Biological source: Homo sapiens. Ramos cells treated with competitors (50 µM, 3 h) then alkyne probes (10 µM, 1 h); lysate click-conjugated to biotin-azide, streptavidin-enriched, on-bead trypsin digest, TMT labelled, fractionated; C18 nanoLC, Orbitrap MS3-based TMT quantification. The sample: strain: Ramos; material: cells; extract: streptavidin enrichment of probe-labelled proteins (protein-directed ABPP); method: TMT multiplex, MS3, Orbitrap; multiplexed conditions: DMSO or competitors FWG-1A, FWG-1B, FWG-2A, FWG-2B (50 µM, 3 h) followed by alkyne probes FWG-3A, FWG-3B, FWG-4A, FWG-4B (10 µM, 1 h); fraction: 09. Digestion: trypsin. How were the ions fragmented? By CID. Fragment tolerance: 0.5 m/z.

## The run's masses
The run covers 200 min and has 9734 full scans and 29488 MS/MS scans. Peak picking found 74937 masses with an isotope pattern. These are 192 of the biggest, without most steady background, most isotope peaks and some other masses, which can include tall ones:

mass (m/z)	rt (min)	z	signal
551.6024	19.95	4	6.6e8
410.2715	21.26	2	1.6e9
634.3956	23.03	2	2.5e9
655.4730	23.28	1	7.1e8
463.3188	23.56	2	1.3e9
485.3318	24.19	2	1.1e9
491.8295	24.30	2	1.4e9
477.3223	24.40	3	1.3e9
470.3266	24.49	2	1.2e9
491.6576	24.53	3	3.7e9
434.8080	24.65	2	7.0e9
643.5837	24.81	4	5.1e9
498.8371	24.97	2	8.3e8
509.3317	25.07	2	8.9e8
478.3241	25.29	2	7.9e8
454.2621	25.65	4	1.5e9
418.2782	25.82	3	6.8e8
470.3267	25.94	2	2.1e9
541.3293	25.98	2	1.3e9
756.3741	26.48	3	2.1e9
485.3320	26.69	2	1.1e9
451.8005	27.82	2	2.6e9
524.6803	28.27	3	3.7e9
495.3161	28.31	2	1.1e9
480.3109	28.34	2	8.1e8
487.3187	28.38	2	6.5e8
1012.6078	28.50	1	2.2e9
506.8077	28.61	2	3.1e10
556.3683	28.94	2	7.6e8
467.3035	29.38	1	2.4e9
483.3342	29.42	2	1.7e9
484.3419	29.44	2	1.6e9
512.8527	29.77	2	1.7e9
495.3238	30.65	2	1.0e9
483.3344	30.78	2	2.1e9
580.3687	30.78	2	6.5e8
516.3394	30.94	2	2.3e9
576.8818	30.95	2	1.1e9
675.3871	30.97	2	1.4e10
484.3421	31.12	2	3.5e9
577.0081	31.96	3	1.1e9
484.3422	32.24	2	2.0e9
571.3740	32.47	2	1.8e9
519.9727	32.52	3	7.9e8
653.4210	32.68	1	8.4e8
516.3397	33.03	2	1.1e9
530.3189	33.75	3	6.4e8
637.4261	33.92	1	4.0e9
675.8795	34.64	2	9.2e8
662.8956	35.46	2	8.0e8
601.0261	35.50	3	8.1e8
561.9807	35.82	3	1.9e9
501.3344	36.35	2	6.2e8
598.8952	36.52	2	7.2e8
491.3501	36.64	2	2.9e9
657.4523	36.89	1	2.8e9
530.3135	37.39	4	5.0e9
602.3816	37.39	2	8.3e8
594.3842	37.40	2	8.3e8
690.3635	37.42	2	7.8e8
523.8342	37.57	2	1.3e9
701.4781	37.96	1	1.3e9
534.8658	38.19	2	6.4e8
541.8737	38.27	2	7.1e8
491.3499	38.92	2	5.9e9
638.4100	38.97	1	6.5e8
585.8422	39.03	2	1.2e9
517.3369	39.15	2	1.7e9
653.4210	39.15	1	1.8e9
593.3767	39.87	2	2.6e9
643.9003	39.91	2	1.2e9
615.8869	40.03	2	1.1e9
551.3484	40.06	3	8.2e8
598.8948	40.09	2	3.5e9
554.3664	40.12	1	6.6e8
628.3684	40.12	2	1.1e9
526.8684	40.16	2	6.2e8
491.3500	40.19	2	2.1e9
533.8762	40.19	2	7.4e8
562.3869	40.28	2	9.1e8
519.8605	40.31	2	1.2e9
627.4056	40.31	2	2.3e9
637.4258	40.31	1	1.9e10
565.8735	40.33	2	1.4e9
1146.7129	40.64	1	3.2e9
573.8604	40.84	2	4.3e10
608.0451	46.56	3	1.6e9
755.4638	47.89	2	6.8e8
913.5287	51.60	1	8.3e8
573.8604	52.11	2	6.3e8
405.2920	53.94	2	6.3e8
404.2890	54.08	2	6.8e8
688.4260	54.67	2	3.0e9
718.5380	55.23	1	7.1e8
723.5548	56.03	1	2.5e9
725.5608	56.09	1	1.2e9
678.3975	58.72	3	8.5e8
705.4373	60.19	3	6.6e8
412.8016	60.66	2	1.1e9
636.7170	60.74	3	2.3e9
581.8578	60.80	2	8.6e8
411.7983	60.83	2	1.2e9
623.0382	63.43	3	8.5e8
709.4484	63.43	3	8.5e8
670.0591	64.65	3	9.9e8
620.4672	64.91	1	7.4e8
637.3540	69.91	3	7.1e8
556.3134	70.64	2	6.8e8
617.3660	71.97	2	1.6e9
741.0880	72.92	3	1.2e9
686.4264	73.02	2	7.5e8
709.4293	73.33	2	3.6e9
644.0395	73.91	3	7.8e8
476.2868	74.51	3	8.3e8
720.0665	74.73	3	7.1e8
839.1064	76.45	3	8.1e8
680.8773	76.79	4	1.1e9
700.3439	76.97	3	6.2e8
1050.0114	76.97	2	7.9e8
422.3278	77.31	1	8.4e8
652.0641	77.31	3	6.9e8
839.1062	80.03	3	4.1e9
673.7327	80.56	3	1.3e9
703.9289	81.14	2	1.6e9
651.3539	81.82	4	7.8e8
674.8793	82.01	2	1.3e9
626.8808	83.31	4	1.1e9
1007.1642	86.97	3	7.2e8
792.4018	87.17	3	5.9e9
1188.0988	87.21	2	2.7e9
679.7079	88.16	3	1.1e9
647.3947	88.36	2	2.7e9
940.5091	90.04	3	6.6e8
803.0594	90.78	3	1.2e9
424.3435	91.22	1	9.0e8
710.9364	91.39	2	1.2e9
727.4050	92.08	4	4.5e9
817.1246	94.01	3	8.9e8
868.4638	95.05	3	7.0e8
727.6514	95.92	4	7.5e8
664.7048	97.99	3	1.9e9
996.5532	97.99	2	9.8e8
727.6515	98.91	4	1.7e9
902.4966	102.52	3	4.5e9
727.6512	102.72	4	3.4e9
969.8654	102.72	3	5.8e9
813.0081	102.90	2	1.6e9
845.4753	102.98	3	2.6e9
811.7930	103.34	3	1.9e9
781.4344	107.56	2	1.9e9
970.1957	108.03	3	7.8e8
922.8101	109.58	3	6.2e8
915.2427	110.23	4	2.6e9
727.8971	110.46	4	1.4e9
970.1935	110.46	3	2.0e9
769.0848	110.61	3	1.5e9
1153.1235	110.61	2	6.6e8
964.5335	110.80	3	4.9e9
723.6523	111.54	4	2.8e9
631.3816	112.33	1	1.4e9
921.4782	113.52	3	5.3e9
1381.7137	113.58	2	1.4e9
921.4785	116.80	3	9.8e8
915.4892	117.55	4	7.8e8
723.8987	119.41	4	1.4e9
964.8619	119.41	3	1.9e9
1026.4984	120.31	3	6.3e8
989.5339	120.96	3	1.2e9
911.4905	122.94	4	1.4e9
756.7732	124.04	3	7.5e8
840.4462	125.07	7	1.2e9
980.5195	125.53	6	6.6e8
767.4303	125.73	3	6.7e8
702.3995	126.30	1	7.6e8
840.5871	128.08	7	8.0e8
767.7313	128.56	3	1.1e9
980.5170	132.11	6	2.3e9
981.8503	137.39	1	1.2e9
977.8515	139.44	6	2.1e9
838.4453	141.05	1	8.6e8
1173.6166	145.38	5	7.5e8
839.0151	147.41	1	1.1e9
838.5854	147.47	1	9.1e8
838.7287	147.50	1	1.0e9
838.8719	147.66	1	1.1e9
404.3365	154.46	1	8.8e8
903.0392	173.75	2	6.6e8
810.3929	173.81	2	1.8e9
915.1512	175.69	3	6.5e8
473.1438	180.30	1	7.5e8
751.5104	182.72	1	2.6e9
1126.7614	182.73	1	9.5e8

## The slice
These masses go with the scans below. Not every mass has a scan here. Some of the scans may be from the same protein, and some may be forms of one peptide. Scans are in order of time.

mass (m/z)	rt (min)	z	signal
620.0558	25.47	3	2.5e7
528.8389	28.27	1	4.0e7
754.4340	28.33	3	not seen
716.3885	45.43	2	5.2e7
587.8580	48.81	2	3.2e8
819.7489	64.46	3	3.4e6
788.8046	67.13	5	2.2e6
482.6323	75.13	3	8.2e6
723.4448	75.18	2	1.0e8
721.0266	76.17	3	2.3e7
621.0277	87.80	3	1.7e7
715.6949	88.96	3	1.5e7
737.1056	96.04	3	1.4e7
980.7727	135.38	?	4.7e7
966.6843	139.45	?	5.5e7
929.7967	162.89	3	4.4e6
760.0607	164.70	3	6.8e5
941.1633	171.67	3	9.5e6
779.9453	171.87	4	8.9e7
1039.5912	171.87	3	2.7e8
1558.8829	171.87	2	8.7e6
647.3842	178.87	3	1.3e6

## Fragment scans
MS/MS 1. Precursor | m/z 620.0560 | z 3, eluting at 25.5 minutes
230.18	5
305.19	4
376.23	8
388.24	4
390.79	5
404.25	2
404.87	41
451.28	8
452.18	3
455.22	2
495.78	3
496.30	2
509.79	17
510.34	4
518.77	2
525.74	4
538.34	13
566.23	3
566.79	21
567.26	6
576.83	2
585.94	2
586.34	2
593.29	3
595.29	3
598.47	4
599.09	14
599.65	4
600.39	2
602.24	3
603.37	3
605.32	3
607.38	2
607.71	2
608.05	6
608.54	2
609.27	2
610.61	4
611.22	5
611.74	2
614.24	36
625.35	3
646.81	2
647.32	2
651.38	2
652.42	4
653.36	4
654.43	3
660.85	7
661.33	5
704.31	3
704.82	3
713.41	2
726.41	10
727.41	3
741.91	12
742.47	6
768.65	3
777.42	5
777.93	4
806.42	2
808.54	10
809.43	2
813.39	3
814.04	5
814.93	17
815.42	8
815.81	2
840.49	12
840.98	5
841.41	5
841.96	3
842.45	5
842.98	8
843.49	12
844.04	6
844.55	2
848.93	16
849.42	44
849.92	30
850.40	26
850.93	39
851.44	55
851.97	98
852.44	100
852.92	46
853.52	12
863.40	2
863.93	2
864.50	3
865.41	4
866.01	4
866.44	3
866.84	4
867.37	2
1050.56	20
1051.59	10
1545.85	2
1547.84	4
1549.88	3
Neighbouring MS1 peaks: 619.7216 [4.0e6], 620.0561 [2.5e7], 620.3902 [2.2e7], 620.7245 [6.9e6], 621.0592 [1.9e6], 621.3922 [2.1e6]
Assignment: (+304.21)-AK(+304.21)PLNTSSK(+304.21), 99%
Source protein: 5'-nucleotidase domain-containing protein 1 (NT5DC1, Q5TFE4)
Marked peaks: y1 +K(+304.21) at 451.28, y2 +S at 538.34, y3 +S at 625.35, y4 +T at 726.41, y5 +N at 840.49, y7 +PL at 1050.56, y7++ at 525.74, y8++ +K(+304.21) at 741.91, b1 +(+304.21)-A at 376.23, b2 +K(+304.21) at 808.54, b2++ at 404.87, b4++ +PL at 509.79, b5++ +N at 566.79, b7++ +TS at 660.85, y3-H2O at 607.38, prec-H2O+++ at 614.24, y1 isotope at 452.18, y4 isotope at 727.41, b2 isotope at 809.43, y7 isotope at 1051.59

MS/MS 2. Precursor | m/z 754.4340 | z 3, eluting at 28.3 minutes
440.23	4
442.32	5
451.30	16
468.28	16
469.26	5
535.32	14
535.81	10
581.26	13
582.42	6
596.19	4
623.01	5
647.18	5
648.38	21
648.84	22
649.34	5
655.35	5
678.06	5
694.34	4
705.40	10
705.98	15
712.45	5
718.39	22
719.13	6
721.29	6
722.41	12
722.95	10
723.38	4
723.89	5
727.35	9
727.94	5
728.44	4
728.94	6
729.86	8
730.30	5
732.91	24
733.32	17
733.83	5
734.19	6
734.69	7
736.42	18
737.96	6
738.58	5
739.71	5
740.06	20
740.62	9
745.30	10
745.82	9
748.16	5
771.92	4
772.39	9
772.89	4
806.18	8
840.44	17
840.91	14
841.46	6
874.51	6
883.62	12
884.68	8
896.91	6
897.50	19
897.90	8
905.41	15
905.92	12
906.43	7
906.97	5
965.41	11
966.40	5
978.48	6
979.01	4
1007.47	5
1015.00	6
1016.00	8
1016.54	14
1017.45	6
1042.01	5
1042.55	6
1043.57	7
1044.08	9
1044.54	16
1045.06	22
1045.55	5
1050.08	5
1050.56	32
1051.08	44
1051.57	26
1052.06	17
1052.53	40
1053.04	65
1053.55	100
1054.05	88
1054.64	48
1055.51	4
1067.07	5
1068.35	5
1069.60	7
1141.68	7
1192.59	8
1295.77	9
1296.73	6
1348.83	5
Assignment: (+304.21)-YLHSC(+57.02)PESVK(+304.21)K(+304.21) as its M+1 isotope, 99%
Source protein: 5'-nucleotidase domain-containing protein 1 (NT5DC1, Q5TFE4)
Marked peaks: y1 +K(+304.21) at 451.30, y2 +K(+304.21) at 883.62, y4 +SV at 1069.60, y4++ at 535.32, y6 +PE at 1295.77, y6++ at 648.84, y8++ +SC(+57.02) at 772.39, y9++ +H at 840.44, b1 +(+304.21)-Y at 468.28, b2 +L at 581.26, b3 +H at 718.39, b5 +SC(+57.02) at 965.41, b10++ at 905.41, b6-H2O at 1044.54, a1 at 440.23, b1 isotope at 469.26, b2 isotope at 582.42, y2 isotope at 884.68, b5 isotope at 966.40, y6 isotope at 1296.73

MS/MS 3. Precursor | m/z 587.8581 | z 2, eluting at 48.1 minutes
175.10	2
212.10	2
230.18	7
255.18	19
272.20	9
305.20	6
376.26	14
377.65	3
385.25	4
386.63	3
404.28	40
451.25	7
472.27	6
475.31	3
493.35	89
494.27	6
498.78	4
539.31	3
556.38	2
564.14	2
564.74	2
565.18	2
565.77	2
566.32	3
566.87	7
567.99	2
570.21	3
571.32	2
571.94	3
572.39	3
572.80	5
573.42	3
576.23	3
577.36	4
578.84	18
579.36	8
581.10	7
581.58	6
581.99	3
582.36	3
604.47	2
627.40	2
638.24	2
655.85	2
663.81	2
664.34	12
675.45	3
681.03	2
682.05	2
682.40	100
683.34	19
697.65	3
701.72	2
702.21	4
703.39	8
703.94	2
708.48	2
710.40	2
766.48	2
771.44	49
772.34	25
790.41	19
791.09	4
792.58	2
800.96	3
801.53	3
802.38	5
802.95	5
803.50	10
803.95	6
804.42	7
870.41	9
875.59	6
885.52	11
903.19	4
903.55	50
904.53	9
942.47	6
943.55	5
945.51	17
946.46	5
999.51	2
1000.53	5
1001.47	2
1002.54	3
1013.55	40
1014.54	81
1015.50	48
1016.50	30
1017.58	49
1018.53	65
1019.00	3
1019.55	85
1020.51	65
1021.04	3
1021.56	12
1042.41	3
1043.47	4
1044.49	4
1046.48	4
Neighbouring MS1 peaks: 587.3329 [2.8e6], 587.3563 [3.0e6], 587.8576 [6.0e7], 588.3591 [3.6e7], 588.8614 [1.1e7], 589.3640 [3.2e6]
Assignment: (+304.21)-VDLATVPR, 80%
Source protein: 5-cytosine rRNA methyltransferase NSUN4 (NSUN4, Q96CB9), if the peptide is right
Marked peaks: y1 +R at 175.10, y2 +P at 272.20, y4 +TV at 472.27, y7 +DLA at 771.44, b1 +(+304.21)-V at 404.28, b4 +DLA at 703.39, b6 +TV at 903.55, b7 +P at 1000.53, y2-NH3 at 255.18, b6-H2O at 885.52, a1 at 376.26, a3 at 604.47, prec-H2O++ at 578.84, y7 isotope at 772.34, b6 isotope at 904.53, b7 isotope at 1001.47

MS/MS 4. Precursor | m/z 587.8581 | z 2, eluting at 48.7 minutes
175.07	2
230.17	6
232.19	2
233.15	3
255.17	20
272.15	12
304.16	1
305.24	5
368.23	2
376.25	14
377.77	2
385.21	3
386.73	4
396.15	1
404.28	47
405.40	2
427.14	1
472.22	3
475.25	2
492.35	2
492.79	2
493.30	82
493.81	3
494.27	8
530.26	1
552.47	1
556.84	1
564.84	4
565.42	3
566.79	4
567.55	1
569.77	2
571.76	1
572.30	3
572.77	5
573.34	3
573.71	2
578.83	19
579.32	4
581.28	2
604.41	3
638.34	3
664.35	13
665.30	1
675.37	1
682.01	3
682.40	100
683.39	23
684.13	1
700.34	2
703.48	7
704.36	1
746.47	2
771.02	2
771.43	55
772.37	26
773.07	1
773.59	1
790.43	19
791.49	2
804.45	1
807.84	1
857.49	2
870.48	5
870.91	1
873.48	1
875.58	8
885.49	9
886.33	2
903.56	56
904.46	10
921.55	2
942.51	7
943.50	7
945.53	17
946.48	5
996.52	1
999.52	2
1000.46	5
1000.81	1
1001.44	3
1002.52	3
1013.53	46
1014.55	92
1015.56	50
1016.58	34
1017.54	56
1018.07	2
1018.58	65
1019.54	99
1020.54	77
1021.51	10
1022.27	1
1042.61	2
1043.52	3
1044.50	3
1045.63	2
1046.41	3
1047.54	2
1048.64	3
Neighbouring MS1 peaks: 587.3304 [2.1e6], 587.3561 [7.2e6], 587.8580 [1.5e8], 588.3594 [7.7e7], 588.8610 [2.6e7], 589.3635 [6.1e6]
Assignment: (+304.21)-VDLATVPR, 85%
Source protein: 5-cytosine rRNA methyltransferase NSUN4 (NSUN4, Q96CB9)
Marked peaks: y2 +PR at 272.15, y4 +TV at 472.22, y7 +DLA at 771.43, b1 +(+304.21)-V at 404.28, b4 +DLA at 703.48, b6 +TV at 903.56, b7 +P at 1000.46, y2-NH3 at 255.17, y6-H2O at 638.34, b6-H2O at 885.49, a1 at 376.25, a3 at 604.41, a6 at 875.58, prec-H2O++ at 578.83, b1 isotope at 405.40, b4 isotope at 704.36, y7 isotope at 772.37, b6-H2O isotope at 886.33, b6 isotope at 904.46

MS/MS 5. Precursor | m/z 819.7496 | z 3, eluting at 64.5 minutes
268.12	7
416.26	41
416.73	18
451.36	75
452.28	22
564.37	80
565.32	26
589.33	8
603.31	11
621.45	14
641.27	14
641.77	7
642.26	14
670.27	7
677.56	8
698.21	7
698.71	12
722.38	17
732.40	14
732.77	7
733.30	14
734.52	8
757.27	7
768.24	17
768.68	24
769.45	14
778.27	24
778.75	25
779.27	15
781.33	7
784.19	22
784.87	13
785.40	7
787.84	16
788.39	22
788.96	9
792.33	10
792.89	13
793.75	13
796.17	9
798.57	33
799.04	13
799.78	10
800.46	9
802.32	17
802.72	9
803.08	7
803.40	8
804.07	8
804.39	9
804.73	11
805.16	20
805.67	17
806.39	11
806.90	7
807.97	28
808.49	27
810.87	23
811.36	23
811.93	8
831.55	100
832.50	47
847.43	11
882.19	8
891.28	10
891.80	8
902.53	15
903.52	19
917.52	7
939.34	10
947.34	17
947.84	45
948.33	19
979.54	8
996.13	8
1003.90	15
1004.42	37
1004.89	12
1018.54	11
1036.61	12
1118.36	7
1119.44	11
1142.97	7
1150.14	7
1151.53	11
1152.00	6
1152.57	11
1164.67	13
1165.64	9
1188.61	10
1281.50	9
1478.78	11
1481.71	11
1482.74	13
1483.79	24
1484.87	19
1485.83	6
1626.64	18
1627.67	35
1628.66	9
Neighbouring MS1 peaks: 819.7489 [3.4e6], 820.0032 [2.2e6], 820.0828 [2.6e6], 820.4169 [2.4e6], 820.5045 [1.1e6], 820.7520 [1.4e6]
Assignment: (+304.21)-SSYGGM(+15.99)SQYNC(+57.02)APGLLK(+304.21), 99%
Source protein: Forkhead box protein O1 (FOXO1, Q12778)
Marked peaks: y1 +K(+304.21) at 451.36, y2 +L at 564.37, y3 +L at 677.56, y5 +PG at 831.55, y5++ at 416.26, y6 +A at 902.53, y8++ +NC(+57.02) at 589.33, y9++ +Y at 670.27, b6 at 903.52, b8 +SQ at 1118.36, b9 +Y at 1281.50, b9++ at 641.27, b10++ +N at 698.71, b12 +C(+57.02)A at 1626.64, b14++ +PG at 891.28, b15++ +L at 947.84, b16++ +L at 1004.42, y11++ or b11++ at 778.27, y1 isotope at 452.28, y2 isotope at 565.32, y5 isotope at 832.50

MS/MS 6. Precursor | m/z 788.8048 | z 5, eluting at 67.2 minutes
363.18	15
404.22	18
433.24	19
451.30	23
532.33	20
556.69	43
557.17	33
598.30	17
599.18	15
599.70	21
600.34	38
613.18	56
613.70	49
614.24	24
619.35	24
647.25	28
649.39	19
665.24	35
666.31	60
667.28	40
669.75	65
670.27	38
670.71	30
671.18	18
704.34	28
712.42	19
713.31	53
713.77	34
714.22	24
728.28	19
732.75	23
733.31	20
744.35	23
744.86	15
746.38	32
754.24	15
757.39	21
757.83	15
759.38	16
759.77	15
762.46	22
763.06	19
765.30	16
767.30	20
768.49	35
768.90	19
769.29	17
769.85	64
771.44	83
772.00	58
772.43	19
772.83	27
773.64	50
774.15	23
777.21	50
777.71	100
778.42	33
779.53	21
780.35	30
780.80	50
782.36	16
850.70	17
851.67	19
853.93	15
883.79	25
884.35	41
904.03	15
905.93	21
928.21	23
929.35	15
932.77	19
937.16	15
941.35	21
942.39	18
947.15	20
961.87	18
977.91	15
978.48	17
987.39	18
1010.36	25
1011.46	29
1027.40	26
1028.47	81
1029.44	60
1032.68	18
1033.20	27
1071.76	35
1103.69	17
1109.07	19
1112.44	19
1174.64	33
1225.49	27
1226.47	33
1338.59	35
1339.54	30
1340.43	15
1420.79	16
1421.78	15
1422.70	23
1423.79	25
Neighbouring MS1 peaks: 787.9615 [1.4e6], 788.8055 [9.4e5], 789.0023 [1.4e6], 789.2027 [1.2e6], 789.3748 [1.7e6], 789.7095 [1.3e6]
Assignment: unassigned

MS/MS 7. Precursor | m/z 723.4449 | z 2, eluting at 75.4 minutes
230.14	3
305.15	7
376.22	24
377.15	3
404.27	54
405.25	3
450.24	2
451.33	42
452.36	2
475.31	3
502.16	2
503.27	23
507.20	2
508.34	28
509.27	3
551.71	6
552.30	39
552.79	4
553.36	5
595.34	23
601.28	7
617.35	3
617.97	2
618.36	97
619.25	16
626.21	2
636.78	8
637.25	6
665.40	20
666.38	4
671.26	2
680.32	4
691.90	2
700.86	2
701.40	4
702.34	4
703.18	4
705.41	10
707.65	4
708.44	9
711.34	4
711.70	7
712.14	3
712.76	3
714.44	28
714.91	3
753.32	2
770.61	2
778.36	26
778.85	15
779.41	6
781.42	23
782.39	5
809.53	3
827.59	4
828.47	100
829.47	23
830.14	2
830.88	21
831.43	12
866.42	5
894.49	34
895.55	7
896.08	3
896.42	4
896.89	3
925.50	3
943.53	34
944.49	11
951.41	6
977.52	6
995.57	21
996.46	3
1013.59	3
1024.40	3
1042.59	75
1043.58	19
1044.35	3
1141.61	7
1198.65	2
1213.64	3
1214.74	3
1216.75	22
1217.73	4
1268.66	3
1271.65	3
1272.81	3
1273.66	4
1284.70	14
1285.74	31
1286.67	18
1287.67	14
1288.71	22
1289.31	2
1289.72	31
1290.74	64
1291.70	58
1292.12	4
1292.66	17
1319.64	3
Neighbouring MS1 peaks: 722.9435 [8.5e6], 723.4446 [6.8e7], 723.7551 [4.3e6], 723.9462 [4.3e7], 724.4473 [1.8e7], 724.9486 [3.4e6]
Assignment: (+304.21)-VVDYLTK(+304.21), 99%
Source protein: 5'-nucleotidase domain-containing protein 1 (NT5DC1, Q5TFE4)
Marked peaks: y1 +K(+304.21) at 451.33, y2 +T at 552.30, y3 +L at 665.40, y4 +Y at 828.47, y5 +D at 943.53, y6 +V at 1042.59, b1 +(+304.21)-V at 404.27, b2 +V at 503.27, b3 +D at 618.36, b4 +Y at 781.42, b5 +L at 894.49, b6 +T at 995.57, y5-H2O at 925.50, b6-H2O at 977.52, a1 at 376.22, a2 at 475.31, prec-H2O++ at 714.44, b1 isotope at 405.25, y1 isotope at 452.36, b3 isotope at 619.25, y3 isotope at 666.38, b4 isotope at 782.39, y4 isotope at 829.47, b5 isotope at 895.55, y5 isotope at 944.49, b6 isotope at 996.46, y6 isotope at 1043.58

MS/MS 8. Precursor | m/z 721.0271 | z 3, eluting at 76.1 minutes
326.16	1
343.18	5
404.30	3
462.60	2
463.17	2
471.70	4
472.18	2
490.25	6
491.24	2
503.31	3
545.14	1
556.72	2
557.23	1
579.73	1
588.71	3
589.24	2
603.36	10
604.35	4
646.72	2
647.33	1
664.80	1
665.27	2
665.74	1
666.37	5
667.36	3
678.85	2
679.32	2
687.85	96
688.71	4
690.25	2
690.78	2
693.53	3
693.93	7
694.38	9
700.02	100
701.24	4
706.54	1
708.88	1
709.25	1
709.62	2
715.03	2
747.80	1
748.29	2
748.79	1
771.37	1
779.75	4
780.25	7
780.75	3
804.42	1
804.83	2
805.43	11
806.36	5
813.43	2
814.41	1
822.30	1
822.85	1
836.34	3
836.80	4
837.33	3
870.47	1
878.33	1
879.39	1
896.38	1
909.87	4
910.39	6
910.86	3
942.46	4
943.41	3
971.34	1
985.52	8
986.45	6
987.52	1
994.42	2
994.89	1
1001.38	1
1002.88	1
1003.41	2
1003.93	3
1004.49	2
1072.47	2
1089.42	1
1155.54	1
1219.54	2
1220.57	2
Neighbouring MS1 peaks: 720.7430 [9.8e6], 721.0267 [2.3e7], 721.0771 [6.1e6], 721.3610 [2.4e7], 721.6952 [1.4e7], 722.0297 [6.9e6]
Assignment: (+304.21)-VVYFGDSM(+15.99)HSDIFPAR, 99%
Source protein: 5'-nucleotidase domain-containing protein 1 (NT5DC1, Q5TFE4)
Marked peaks: y3 +PAR at 343.18, y4 +F at 490.25, y5 +I at 603.36, y7 +SD at 805.43, y8 +H at 942.46, y8++ at 471.70, y10++ +SM(+15.99) at 588.71, y13++ +FGD at 748.29, b1 +(+304.21)-V at 404.30, b2 +V at 503.31, b3 +Y at 666.37, b4 +F at 813.43, b6 +GD at 985.52, b8 +SM(+15.99) at 1219.54, b9++ +H at 678.85, b11++ +SD at 779.75, b12++ +I at 836.34, b13++ +F at 909.87, y4 isotope at 491.24, y5 isotope at 604.35, b3 isotope at 667.36, y7 isotope at 806.36, b4 isotope at 814.41, y8 isotope at 943.41, b6 isotope at 986.45, b8 isotope at 1220.57

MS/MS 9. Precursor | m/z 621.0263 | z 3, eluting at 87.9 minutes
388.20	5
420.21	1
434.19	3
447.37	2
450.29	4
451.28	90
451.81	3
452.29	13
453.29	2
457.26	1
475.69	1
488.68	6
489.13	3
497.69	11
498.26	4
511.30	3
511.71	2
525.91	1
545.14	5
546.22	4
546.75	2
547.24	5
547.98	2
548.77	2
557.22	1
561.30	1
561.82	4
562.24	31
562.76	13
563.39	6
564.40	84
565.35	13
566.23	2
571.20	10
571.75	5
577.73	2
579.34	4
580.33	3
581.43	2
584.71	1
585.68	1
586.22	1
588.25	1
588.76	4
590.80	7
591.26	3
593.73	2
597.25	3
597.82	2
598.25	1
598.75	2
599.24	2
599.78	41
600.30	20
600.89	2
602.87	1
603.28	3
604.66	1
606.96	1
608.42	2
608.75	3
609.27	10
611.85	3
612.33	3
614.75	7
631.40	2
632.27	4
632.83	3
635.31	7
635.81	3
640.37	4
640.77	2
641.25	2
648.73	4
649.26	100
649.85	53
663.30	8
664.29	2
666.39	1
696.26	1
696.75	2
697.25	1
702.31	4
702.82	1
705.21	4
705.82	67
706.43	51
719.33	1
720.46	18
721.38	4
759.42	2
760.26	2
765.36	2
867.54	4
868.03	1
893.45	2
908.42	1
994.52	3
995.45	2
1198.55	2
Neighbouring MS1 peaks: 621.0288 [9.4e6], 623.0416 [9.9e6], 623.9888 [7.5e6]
Assignment: (+304.21)-ELAM(+15.99)QTFGVLK(+304.21), 99%
Source protein: ATP-dependent RNA helicase DDX18 (DDX18, Q9NVP1)
Marked peaks: y1 +K(+304.21) at 451.28, y2 +L at 564.40, y3 +V at 663.30, y4 +G at 720.46, y5 +F at 867.54, b4 at 765.36, b6 +QT at 994.52, b6++ at 497.69, b7++ +F at 571.20, b8 +G at 1198.55, b8++ at 599.78, b9++ +V at 649.26, b10++ +L at 705.82, b7-H2O++ at 562.24, y2 isotope at 565.35, y3 isotope at 664.29, y4 isotope at 721.38, b6 isotope at 995.45

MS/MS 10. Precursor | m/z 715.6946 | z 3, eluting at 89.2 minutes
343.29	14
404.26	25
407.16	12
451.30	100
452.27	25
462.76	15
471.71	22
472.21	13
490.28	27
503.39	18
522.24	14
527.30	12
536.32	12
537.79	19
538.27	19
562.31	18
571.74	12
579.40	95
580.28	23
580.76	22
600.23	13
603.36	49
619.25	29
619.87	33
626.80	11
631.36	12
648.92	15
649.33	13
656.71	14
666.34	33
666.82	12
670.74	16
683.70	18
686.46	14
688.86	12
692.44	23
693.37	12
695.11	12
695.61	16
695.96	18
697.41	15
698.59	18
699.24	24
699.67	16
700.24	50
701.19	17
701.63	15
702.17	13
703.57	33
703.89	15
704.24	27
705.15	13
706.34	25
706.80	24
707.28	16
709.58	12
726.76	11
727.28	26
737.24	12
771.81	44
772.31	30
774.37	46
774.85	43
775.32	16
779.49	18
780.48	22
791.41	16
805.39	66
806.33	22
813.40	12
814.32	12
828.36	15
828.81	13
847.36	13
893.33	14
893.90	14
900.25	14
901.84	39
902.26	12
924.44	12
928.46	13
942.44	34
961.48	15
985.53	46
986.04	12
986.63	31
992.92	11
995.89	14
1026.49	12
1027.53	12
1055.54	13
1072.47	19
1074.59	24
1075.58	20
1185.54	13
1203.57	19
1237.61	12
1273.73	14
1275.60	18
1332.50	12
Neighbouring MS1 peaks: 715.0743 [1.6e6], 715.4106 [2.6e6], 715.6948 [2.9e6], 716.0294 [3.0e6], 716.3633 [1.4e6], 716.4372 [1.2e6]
Relative to scan 8, this peptide measures about 16.00 Da lighter. Shared peaks include that scan's b3, b6, y3, y4, y5, y7, y8 and y8++. Shifted by that mass, divided by the ion's charge: scan 8's b8 to 1203.57, b9++ to 670.74, b11++ to 771.81, b12++ to 828.36, b13++ to 901.84.
Assignment: (+304.21)-VVYFGDSMHSDIFPAR, 99%
Source protein: 5'-nucleotidase domain-containing protein 1 (NT5DC1, Q5TFE4)
Marked peaks: y3 +PAR at 343.29, y4 +F at 490.28, y5 +I at 603.36, y7 +SD at 805.39, y8 +H at 942.44, y8++ at 471.71, y10++ +SM at 580.76, y11 +D at 1275.60, y12 +G at 1332.50, y12++ at 666.82, b1 +(+304.21)-V at 404.26, b2 +V at 503.39, b3 +Y at 666.34, b6 +FGD at 985.53, b7 +S at 1072.47, b8 +M at 1203.57, b9++ +H at 670.74, b11++ +SD at 771.81, b12++ +I at 828.36, b13++ +F at 901.84, b15++ +PA at 986.04, b8-H2O at 1185.54, y7 isotope at 806.33

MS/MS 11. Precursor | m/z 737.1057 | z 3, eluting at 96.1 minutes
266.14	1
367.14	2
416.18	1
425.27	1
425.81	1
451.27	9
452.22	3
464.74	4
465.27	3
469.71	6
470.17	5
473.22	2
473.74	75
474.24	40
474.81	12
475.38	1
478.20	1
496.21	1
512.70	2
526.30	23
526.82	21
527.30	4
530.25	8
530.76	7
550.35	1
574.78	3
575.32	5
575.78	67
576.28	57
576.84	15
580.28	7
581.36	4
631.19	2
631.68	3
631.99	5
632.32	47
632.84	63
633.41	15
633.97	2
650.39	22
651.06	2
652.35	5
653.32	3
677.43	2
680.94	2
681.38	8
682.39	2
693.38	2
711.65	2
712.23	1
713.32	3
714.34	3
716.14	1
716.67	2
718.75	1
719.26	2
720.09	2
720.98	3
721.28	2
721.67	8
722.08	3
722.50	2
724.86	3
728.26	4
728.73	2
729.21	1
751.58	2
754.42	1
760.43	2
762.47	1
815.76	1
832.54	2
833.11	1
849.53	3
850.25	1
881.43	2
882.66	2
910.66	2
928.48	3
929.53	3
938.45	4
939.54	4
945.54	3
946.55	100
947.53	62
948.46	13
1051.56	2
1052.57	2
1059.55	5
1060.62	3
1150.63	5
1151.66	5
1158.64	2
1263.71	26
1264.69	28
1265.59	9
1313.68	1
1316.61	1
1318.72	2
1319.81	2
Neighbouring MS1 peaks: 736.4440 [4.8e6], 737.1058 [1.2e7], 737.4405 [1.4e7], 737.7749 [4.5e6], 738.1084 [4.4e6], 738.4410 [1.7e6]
Assignment: (+304.21)-YLATQGIVIPPATEK(+304.21), 99%
Source protein: Uncharacterized protein C3orf38 (C3orf38, Q5JPI3)
Marked peaks: y1 +K(+304.21) at 451.27, y2 +E at 580.28, y3 +T at 681.38, y5 +PA at 849.53, y6 +P at 946.55, y6++ at 473.74, y7 +I at 1059.55, y7++ at 530.25, b3 +(+304.21)-YLA at 652.35, b5 +TQ at 881.43, b6 +G at 938.45, b7 +I at 1051.56, b7++ at 526.30, b8 +V at 1150.63, b8++ at 575.78, b9 +I at 1263.71, b9++ at 632.84, b10++ +P at 680.94, y6-H2O at 928.48, y6-NH3 at 929.53, y1 isotope at 452.22, b3 isotope at 653.32, y3 isotope at 682.39, y6 isotope at 947.53, y7 isotope at 1060.62

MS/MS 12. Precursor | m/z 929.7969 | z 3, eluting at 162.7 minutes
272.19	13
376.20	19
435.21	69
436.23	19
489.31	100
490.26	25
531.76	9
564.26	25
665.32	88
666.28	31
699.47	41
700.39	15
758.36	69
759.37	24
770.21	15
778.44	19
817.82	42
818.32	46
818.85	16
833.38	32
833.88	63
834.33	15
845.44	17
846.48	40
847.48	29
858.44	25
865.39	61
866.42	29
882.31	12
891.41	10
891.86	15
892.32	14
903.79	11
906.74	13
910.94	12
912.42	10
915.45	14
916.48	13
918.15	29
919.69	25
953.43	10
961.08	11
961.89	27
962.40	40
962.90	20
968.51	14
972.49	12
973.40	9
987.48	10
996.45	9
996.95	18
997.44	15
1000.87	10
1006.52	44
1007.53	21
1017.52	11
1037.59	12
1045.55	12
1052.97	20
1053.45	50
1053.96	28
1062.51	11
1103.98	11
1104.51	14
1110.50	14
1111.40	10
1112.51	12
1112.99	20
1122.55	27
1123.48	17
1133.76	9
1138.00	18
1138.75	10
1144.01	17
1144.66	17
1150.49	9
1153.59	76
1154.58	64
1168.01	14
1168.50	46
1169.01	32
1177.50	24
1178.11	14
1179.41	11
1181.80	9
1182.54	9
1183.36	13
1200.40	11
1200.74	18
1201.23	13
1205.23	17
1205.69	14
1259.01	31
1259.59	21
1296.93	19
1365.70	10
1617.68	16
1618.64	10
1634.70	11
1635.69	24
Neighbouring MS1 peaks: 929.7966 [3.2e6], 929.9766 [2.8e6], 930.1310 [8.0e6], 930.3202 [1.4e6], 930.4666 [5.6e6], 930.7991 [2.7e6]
Assignment: (+304.21)-AIPLFC(+57.02)FPDGNEWASLTEYPR, 99%
Source protein: DENN domain-containing protein 2D (DENND2D, Q9H6A0)
Marked peaks: y2 +PR at 272.19, y3 +Y at 435.21, y4 +E at 564.26, y5 +T at 665.32, y6 +L at 778.44, y7 +S at 865.39, y9 +WA at 1122.55, y14 at 1634.70, y14++ at 818.32, y15++ +F at 891.86, y19++ at 1150.49, b1 +(+304.21)-A at 376.20, b2 +I at 489.31, b4 +PL at 699.47, b5 +F at 846.48, b6 +C(+57.02) at 1006.52, b7 +F at 1153.59, b12++ at 833.88, b14++ +WA at 962.40, b16++ +SL at 1062.51, b17++ +T at 1112.99, b19++ +EY at 1259.01, y9-H2O at 1104.51, y14-NH3 at 1617.68, b15-H2O++ at 996.45, b16-H2O++ at 1052.97, b18-H2O++ at 1168.01, b9 or y11 at 1365.70, y3 isotope at 436.23, b2 isotope at 490.26, y5 isotope at 666.28, b4 isotope at 700.39, y7 isotope at 866.42, b6 isotope at 1007.53, y9 isotope at 1123.48, b7 isotope at 1154.58, y14-NH3 isotope at 1618.64

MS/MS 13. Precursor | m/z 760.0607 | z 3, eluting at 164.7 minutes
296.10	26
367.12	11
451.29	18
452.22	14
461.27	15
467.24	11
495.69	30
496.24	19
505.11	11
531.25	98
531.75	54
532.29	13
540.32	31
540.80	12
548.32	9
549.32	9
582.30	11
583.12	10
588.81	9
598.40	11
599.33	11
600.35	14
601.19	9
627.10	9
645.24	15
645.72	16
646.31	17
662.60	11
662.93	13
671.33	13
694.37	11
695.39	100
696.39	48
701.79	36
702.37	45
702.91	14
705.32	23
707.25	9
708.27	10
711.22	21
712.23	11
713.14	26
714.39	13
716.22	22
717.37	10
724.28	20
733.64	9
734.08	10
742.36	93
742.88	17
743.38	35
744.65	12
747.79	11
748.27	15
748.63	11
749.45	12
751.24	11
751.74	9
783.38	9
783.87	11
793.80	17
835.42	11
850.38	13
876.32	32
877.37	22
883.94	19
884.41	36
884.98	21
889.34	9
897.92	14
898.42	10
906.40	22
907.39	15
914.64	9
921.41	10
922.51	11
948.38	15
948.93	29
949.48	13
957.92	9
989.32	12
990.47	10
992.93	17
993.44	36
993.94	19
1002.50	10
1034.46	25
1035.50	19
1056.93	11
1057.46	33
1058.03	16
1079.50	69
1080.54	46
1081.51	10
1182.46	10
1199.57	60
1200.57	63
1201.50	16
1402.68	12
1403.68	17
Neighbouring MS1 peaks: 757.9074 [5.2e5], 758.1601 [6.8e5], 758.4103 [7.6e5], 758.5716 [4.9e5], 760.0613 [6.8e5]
Assignment: (+304.21)-YNLPESAPLIYNSFAQF, 99%
Source protein: 5'-nucleotidase domain-containing protein 1 (NT5DC1, Q5TFE4)
Marked peaks: y6 at 713.14, y7 +Y at 876.32, y8 +I at 989.32, y10 +PL at 1199.57, b2 +(+304.21)-YN at 582.30, b3 +L at 695.39, b5 +PE at 921.41, b7 +SA at 1079.50, b8++ +P at 588.81, b9++ +L at 645.24, b10 +I at 1402.68, b10++ at 702.37, b11++ +Y at 783.38, b13++ +NS at 884.41, b15++ +FA at 993.44, b16++ +Q at 1057.46, b3 isotope at 696.39, y7 isotope at 877.37, b7 isotope at 1080.54

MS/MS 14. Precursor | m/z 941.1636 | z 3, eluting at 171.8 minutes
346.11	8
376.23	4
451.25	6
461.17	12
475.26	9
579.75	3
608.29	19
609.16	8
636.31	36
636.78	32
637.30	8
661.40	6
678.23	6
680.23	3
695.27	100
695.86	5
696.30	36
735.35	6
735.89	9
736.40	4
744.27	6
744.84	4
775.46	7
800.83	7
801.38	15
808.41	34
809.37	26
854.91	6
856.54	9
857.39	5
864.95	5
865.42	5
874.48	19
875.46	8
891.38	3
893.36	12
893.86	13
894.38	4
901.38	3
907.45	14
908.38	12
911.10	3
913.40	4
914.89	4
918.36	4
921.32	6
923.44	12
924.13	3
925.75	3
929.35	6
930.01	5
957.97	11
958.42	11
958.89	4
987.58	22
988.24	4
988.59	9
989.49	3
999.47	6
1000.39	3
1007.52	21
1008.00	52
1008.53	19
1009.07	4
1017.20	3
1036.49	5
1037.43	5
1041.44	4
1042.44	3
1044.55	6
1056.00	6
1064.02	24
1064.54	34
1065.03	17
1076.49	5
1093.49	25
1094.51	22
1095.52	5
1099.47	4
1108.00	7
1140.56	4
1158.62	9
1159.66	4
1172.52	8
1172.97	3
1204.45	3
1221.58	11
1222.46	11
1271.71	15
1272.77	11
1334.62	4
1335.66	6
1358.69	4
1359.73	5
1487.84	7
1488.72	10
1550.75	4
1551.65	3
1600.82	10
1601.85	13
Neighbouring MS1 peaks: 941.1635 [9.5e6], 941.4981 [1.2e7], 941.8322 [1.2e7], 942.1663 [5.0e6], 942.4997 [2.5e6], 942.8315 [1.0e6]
Assignment: (+304.21)-AVWNVLGNLSEIQGEVLSFDGNR, 99%
Source protein: BAG family molecular chaperone regulator 5 (BAG5, Q9UL15)
Marked peaks: y3 +GNR at 346.11, y4 +D at 461.17, y5 +F at 608.29, y6 +S at 695.27, y7 +L at 808.41, y8 +V at 907.45, y9 +E at 1036.49, y10 +G at 1093.49, y11 +Q at 1221.58, y12 +I at 1334.62, y14 +SE at 1550.75, b1 +(+304.21)-A at 376.23, b2 +V at 475.26, b3 +W at 661.40, b4 +N at 775.46, b5 +V at 874.48, b6 +L at 987.58, b7 +G at 1044.55, b8 +N at 1158.62, b9 +L at 1271.71, b9++ at 636.31, b10 +S at 1358.69, b11 +E at 1487.84, b12 +I at 1600.82, b12++ at 801.38, b13++ +Q at 864.95, b14++ +G at 893.86, b15++ +E at 958.42, b16++ +V at 1008.00, b17++ +L at 1064.54, y6-NH3 at 678.23, y10-NH3 at 1076.49, b11-H2O++ or b11-NH3++ at 735.89, y5 isotope at 609.16, b5 isotope at 875.46, b8 isotope at 1159.66, b9 isotope at 1272.77, y14 isotope at 1551.65

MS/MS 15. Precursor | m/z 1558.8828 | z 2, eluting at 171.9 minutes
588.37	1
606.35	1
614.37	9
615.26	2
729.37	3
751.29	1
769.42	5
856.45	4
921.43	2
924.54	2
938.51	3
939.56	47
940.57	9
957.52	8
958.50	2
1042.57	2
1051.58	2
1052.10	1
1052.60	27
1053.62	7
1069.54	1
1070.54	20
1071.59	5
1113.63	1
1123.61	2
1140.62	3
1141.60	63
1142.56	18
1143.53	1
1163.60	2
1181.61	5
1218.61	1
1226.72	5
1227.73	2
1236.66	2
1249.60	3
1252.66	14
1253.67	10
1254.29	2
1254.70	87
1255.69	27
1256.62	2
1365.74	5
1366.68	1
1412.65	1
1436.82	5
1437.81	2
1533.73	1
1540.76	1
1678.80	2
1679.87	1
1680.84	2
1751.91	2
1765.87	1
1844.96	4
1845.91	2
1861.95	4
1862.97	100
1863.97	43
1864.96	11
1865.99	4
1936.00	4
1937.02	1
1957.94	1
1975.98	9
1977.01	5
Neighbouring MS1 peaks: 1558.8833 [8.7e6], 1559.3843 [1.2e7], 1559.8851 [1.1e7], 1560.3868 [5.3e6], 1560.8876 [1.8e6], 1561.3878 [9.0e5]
Assignment: (+304.21)-ISTYSTIAIPSIEAIAELPLDYK(+304.21), 99%
Source protein: 5'-nucleotidase domain-containing protein 1 (NT5DC1, Q5TFE4)
Marked peaks: y2 +YK(+304.21) at 614.37, y3 +D at 729.37, y5 +PL at 939.56, y7 +EL at 1181.61, y8 +A at 1252.66, y9 +I at 1365.74, y10 +A at 1436.82, y12 +IE at 1678.80, y14 +PS at 1862.97, y15 +I at 1975.98, b3 +(+304.21)-IST at 606.35, b4 +Y at 769.42, b5 +S at 856.45, b6 +T at 957.52, b7 +I at 1070.54, b8 +A at 1141.60, b9 +I at 1254.70, b13 at 1680.84, b14 +A at 1751.91, b16 +IA at 1936.00, y5-H2O at 921.43, y14-H2O at 1844.96, b3-H2O at 588.37, b8-H2O at 1123.61, b9-H2O at 1236.66, a7 at 1042.57, a9 at 1226.72, y6 or b7-H2O at 1052.60, y2 isotope at 615.26, y5 isotope at 940.57, b6 isotope at 958.50, b8 isotope at 1142.56, y8 isotope at 1253.67, b9 isotope at 1255.69, y9 isotope at 1366.68, y10 isotope at 1437.81, y12 isotope at 1679.87, y14 isotope at 1863.97, b16 isotope at 1937.02, y15 isotope at 1977.01

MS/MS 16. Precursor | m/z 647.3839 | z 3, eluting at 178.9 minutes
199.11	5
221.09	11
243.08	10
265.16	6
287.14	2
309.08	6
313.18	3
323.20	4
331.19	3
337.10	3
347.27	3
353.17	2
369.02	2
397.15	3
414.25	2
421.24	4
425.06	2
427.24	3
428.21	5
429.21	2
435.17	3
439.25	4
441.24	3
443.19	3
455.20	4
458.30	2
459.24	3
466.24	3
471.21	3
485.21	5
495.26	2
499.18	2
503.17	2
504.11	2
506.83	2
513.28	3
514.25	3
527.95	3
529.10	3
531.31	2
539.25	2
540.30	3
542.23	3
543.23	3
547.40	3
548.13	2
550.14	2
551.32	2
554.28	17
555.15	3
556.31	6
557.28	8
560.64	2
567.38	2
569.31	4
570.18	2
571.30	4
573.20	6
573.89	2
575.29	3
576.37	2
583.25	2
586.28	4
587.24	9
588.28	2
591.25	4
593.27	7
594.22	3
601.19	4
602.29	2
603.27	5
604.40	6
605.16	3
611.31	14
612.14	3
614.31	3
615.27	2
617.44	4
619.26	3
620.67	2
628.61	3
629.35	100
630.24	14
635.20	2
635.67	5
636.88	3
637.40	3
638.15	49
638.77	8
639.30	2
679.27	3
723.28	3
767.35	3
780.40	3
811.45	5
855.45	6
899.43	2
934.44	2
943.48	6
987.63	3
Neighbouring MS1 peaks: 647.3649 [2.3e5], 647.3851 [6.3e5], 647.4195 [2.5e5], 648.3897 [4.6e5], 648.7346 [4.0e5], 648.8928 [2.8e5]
Assignment: unassigned

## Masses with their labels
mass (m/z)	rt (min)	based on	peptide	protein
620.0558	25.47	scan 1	(+304.21)-AK(+304.21)PLNTSSK(+304.21)	NT5DC1
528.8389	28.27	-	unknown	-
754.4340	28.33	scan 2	(+304.21)-YLHSC(+57.02)PESVK(+304.21)K(+304.21) as its M+1 isotope	NT5DC1
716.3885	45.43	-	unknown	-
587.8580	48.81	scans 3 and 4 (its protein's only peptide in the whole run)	(+304.21)-VDLATVPR	NSUN4 (rests on one peptide)
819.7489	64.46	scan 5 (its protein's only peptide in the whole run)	(+304.21)-SSYGGM(+15.99)SQYNC(+57.02)APGLLK(+304.21)	FOXO1 (rests on one peptide)
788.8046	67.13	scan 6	unknown	-
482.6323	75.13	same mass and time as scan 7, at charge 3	(+304.21)-VVDYLTK(+304.21)	NT5DC1
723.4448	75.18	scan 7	(+304.21)-VVDYLTK(+304.21)	NT5DC1
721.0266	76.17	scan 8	(+304.21)-VVYFGDSM(+15.99)HSDIFPAR	NT5DC1
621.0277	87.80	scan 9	(+304.21)-ELAM(+15.99)QTFGVLK(+304.21)	DDX18
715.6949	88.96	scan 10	(+304.21)-VVYFGDSMHSDIFPAR	NT5DC1
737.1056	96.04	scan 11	(+304.21)-YLATQGIVIPPATEK(+304.21)	C3orf38
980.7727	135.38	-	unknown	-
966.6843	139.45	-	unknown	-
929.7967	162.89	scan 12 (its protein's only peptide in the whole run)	(+304.21)-AIPLFC(+57.02)FPDGNEWASLTEYPR	DENND2D (rests on one peptide)
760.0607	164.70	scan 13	(+304.21)-YNLPESAPLIYNSFAQF	NT5DC1
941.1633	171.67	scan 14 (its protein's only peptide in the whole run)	(+304.21)-AVWNVLGNLSEIQGEVLSFDGNR	BAG5 (rests on one peptide)
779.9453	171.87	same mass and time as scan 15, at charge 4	(+304.21)-ISTYSTIAIPSIEAIAELPLDYK(+304.21)	NT5DC1
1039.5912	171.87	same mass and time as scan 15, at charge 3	(+304.21)-ISTYSTIAIPSIEAIAELPLDYK(+304.21)	NT5DC1
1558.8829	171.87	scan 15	(+304.21)-ISTYSTIAIPSIEAIAELPLDYK(+304.21)	NT5DC1
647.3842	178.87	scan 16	unknown	-

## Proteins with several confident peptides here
- Scans 1, 2, 7, 8, 10, 13 and 15: 6 peptides of 5'-nucleotidase domain-containing protein 1 (NT5DC1, Q5TFE4). These scans cover residues 24-40, 142-148, 193-203, 308-323, 365-373 and 402-424 of its 455 residues.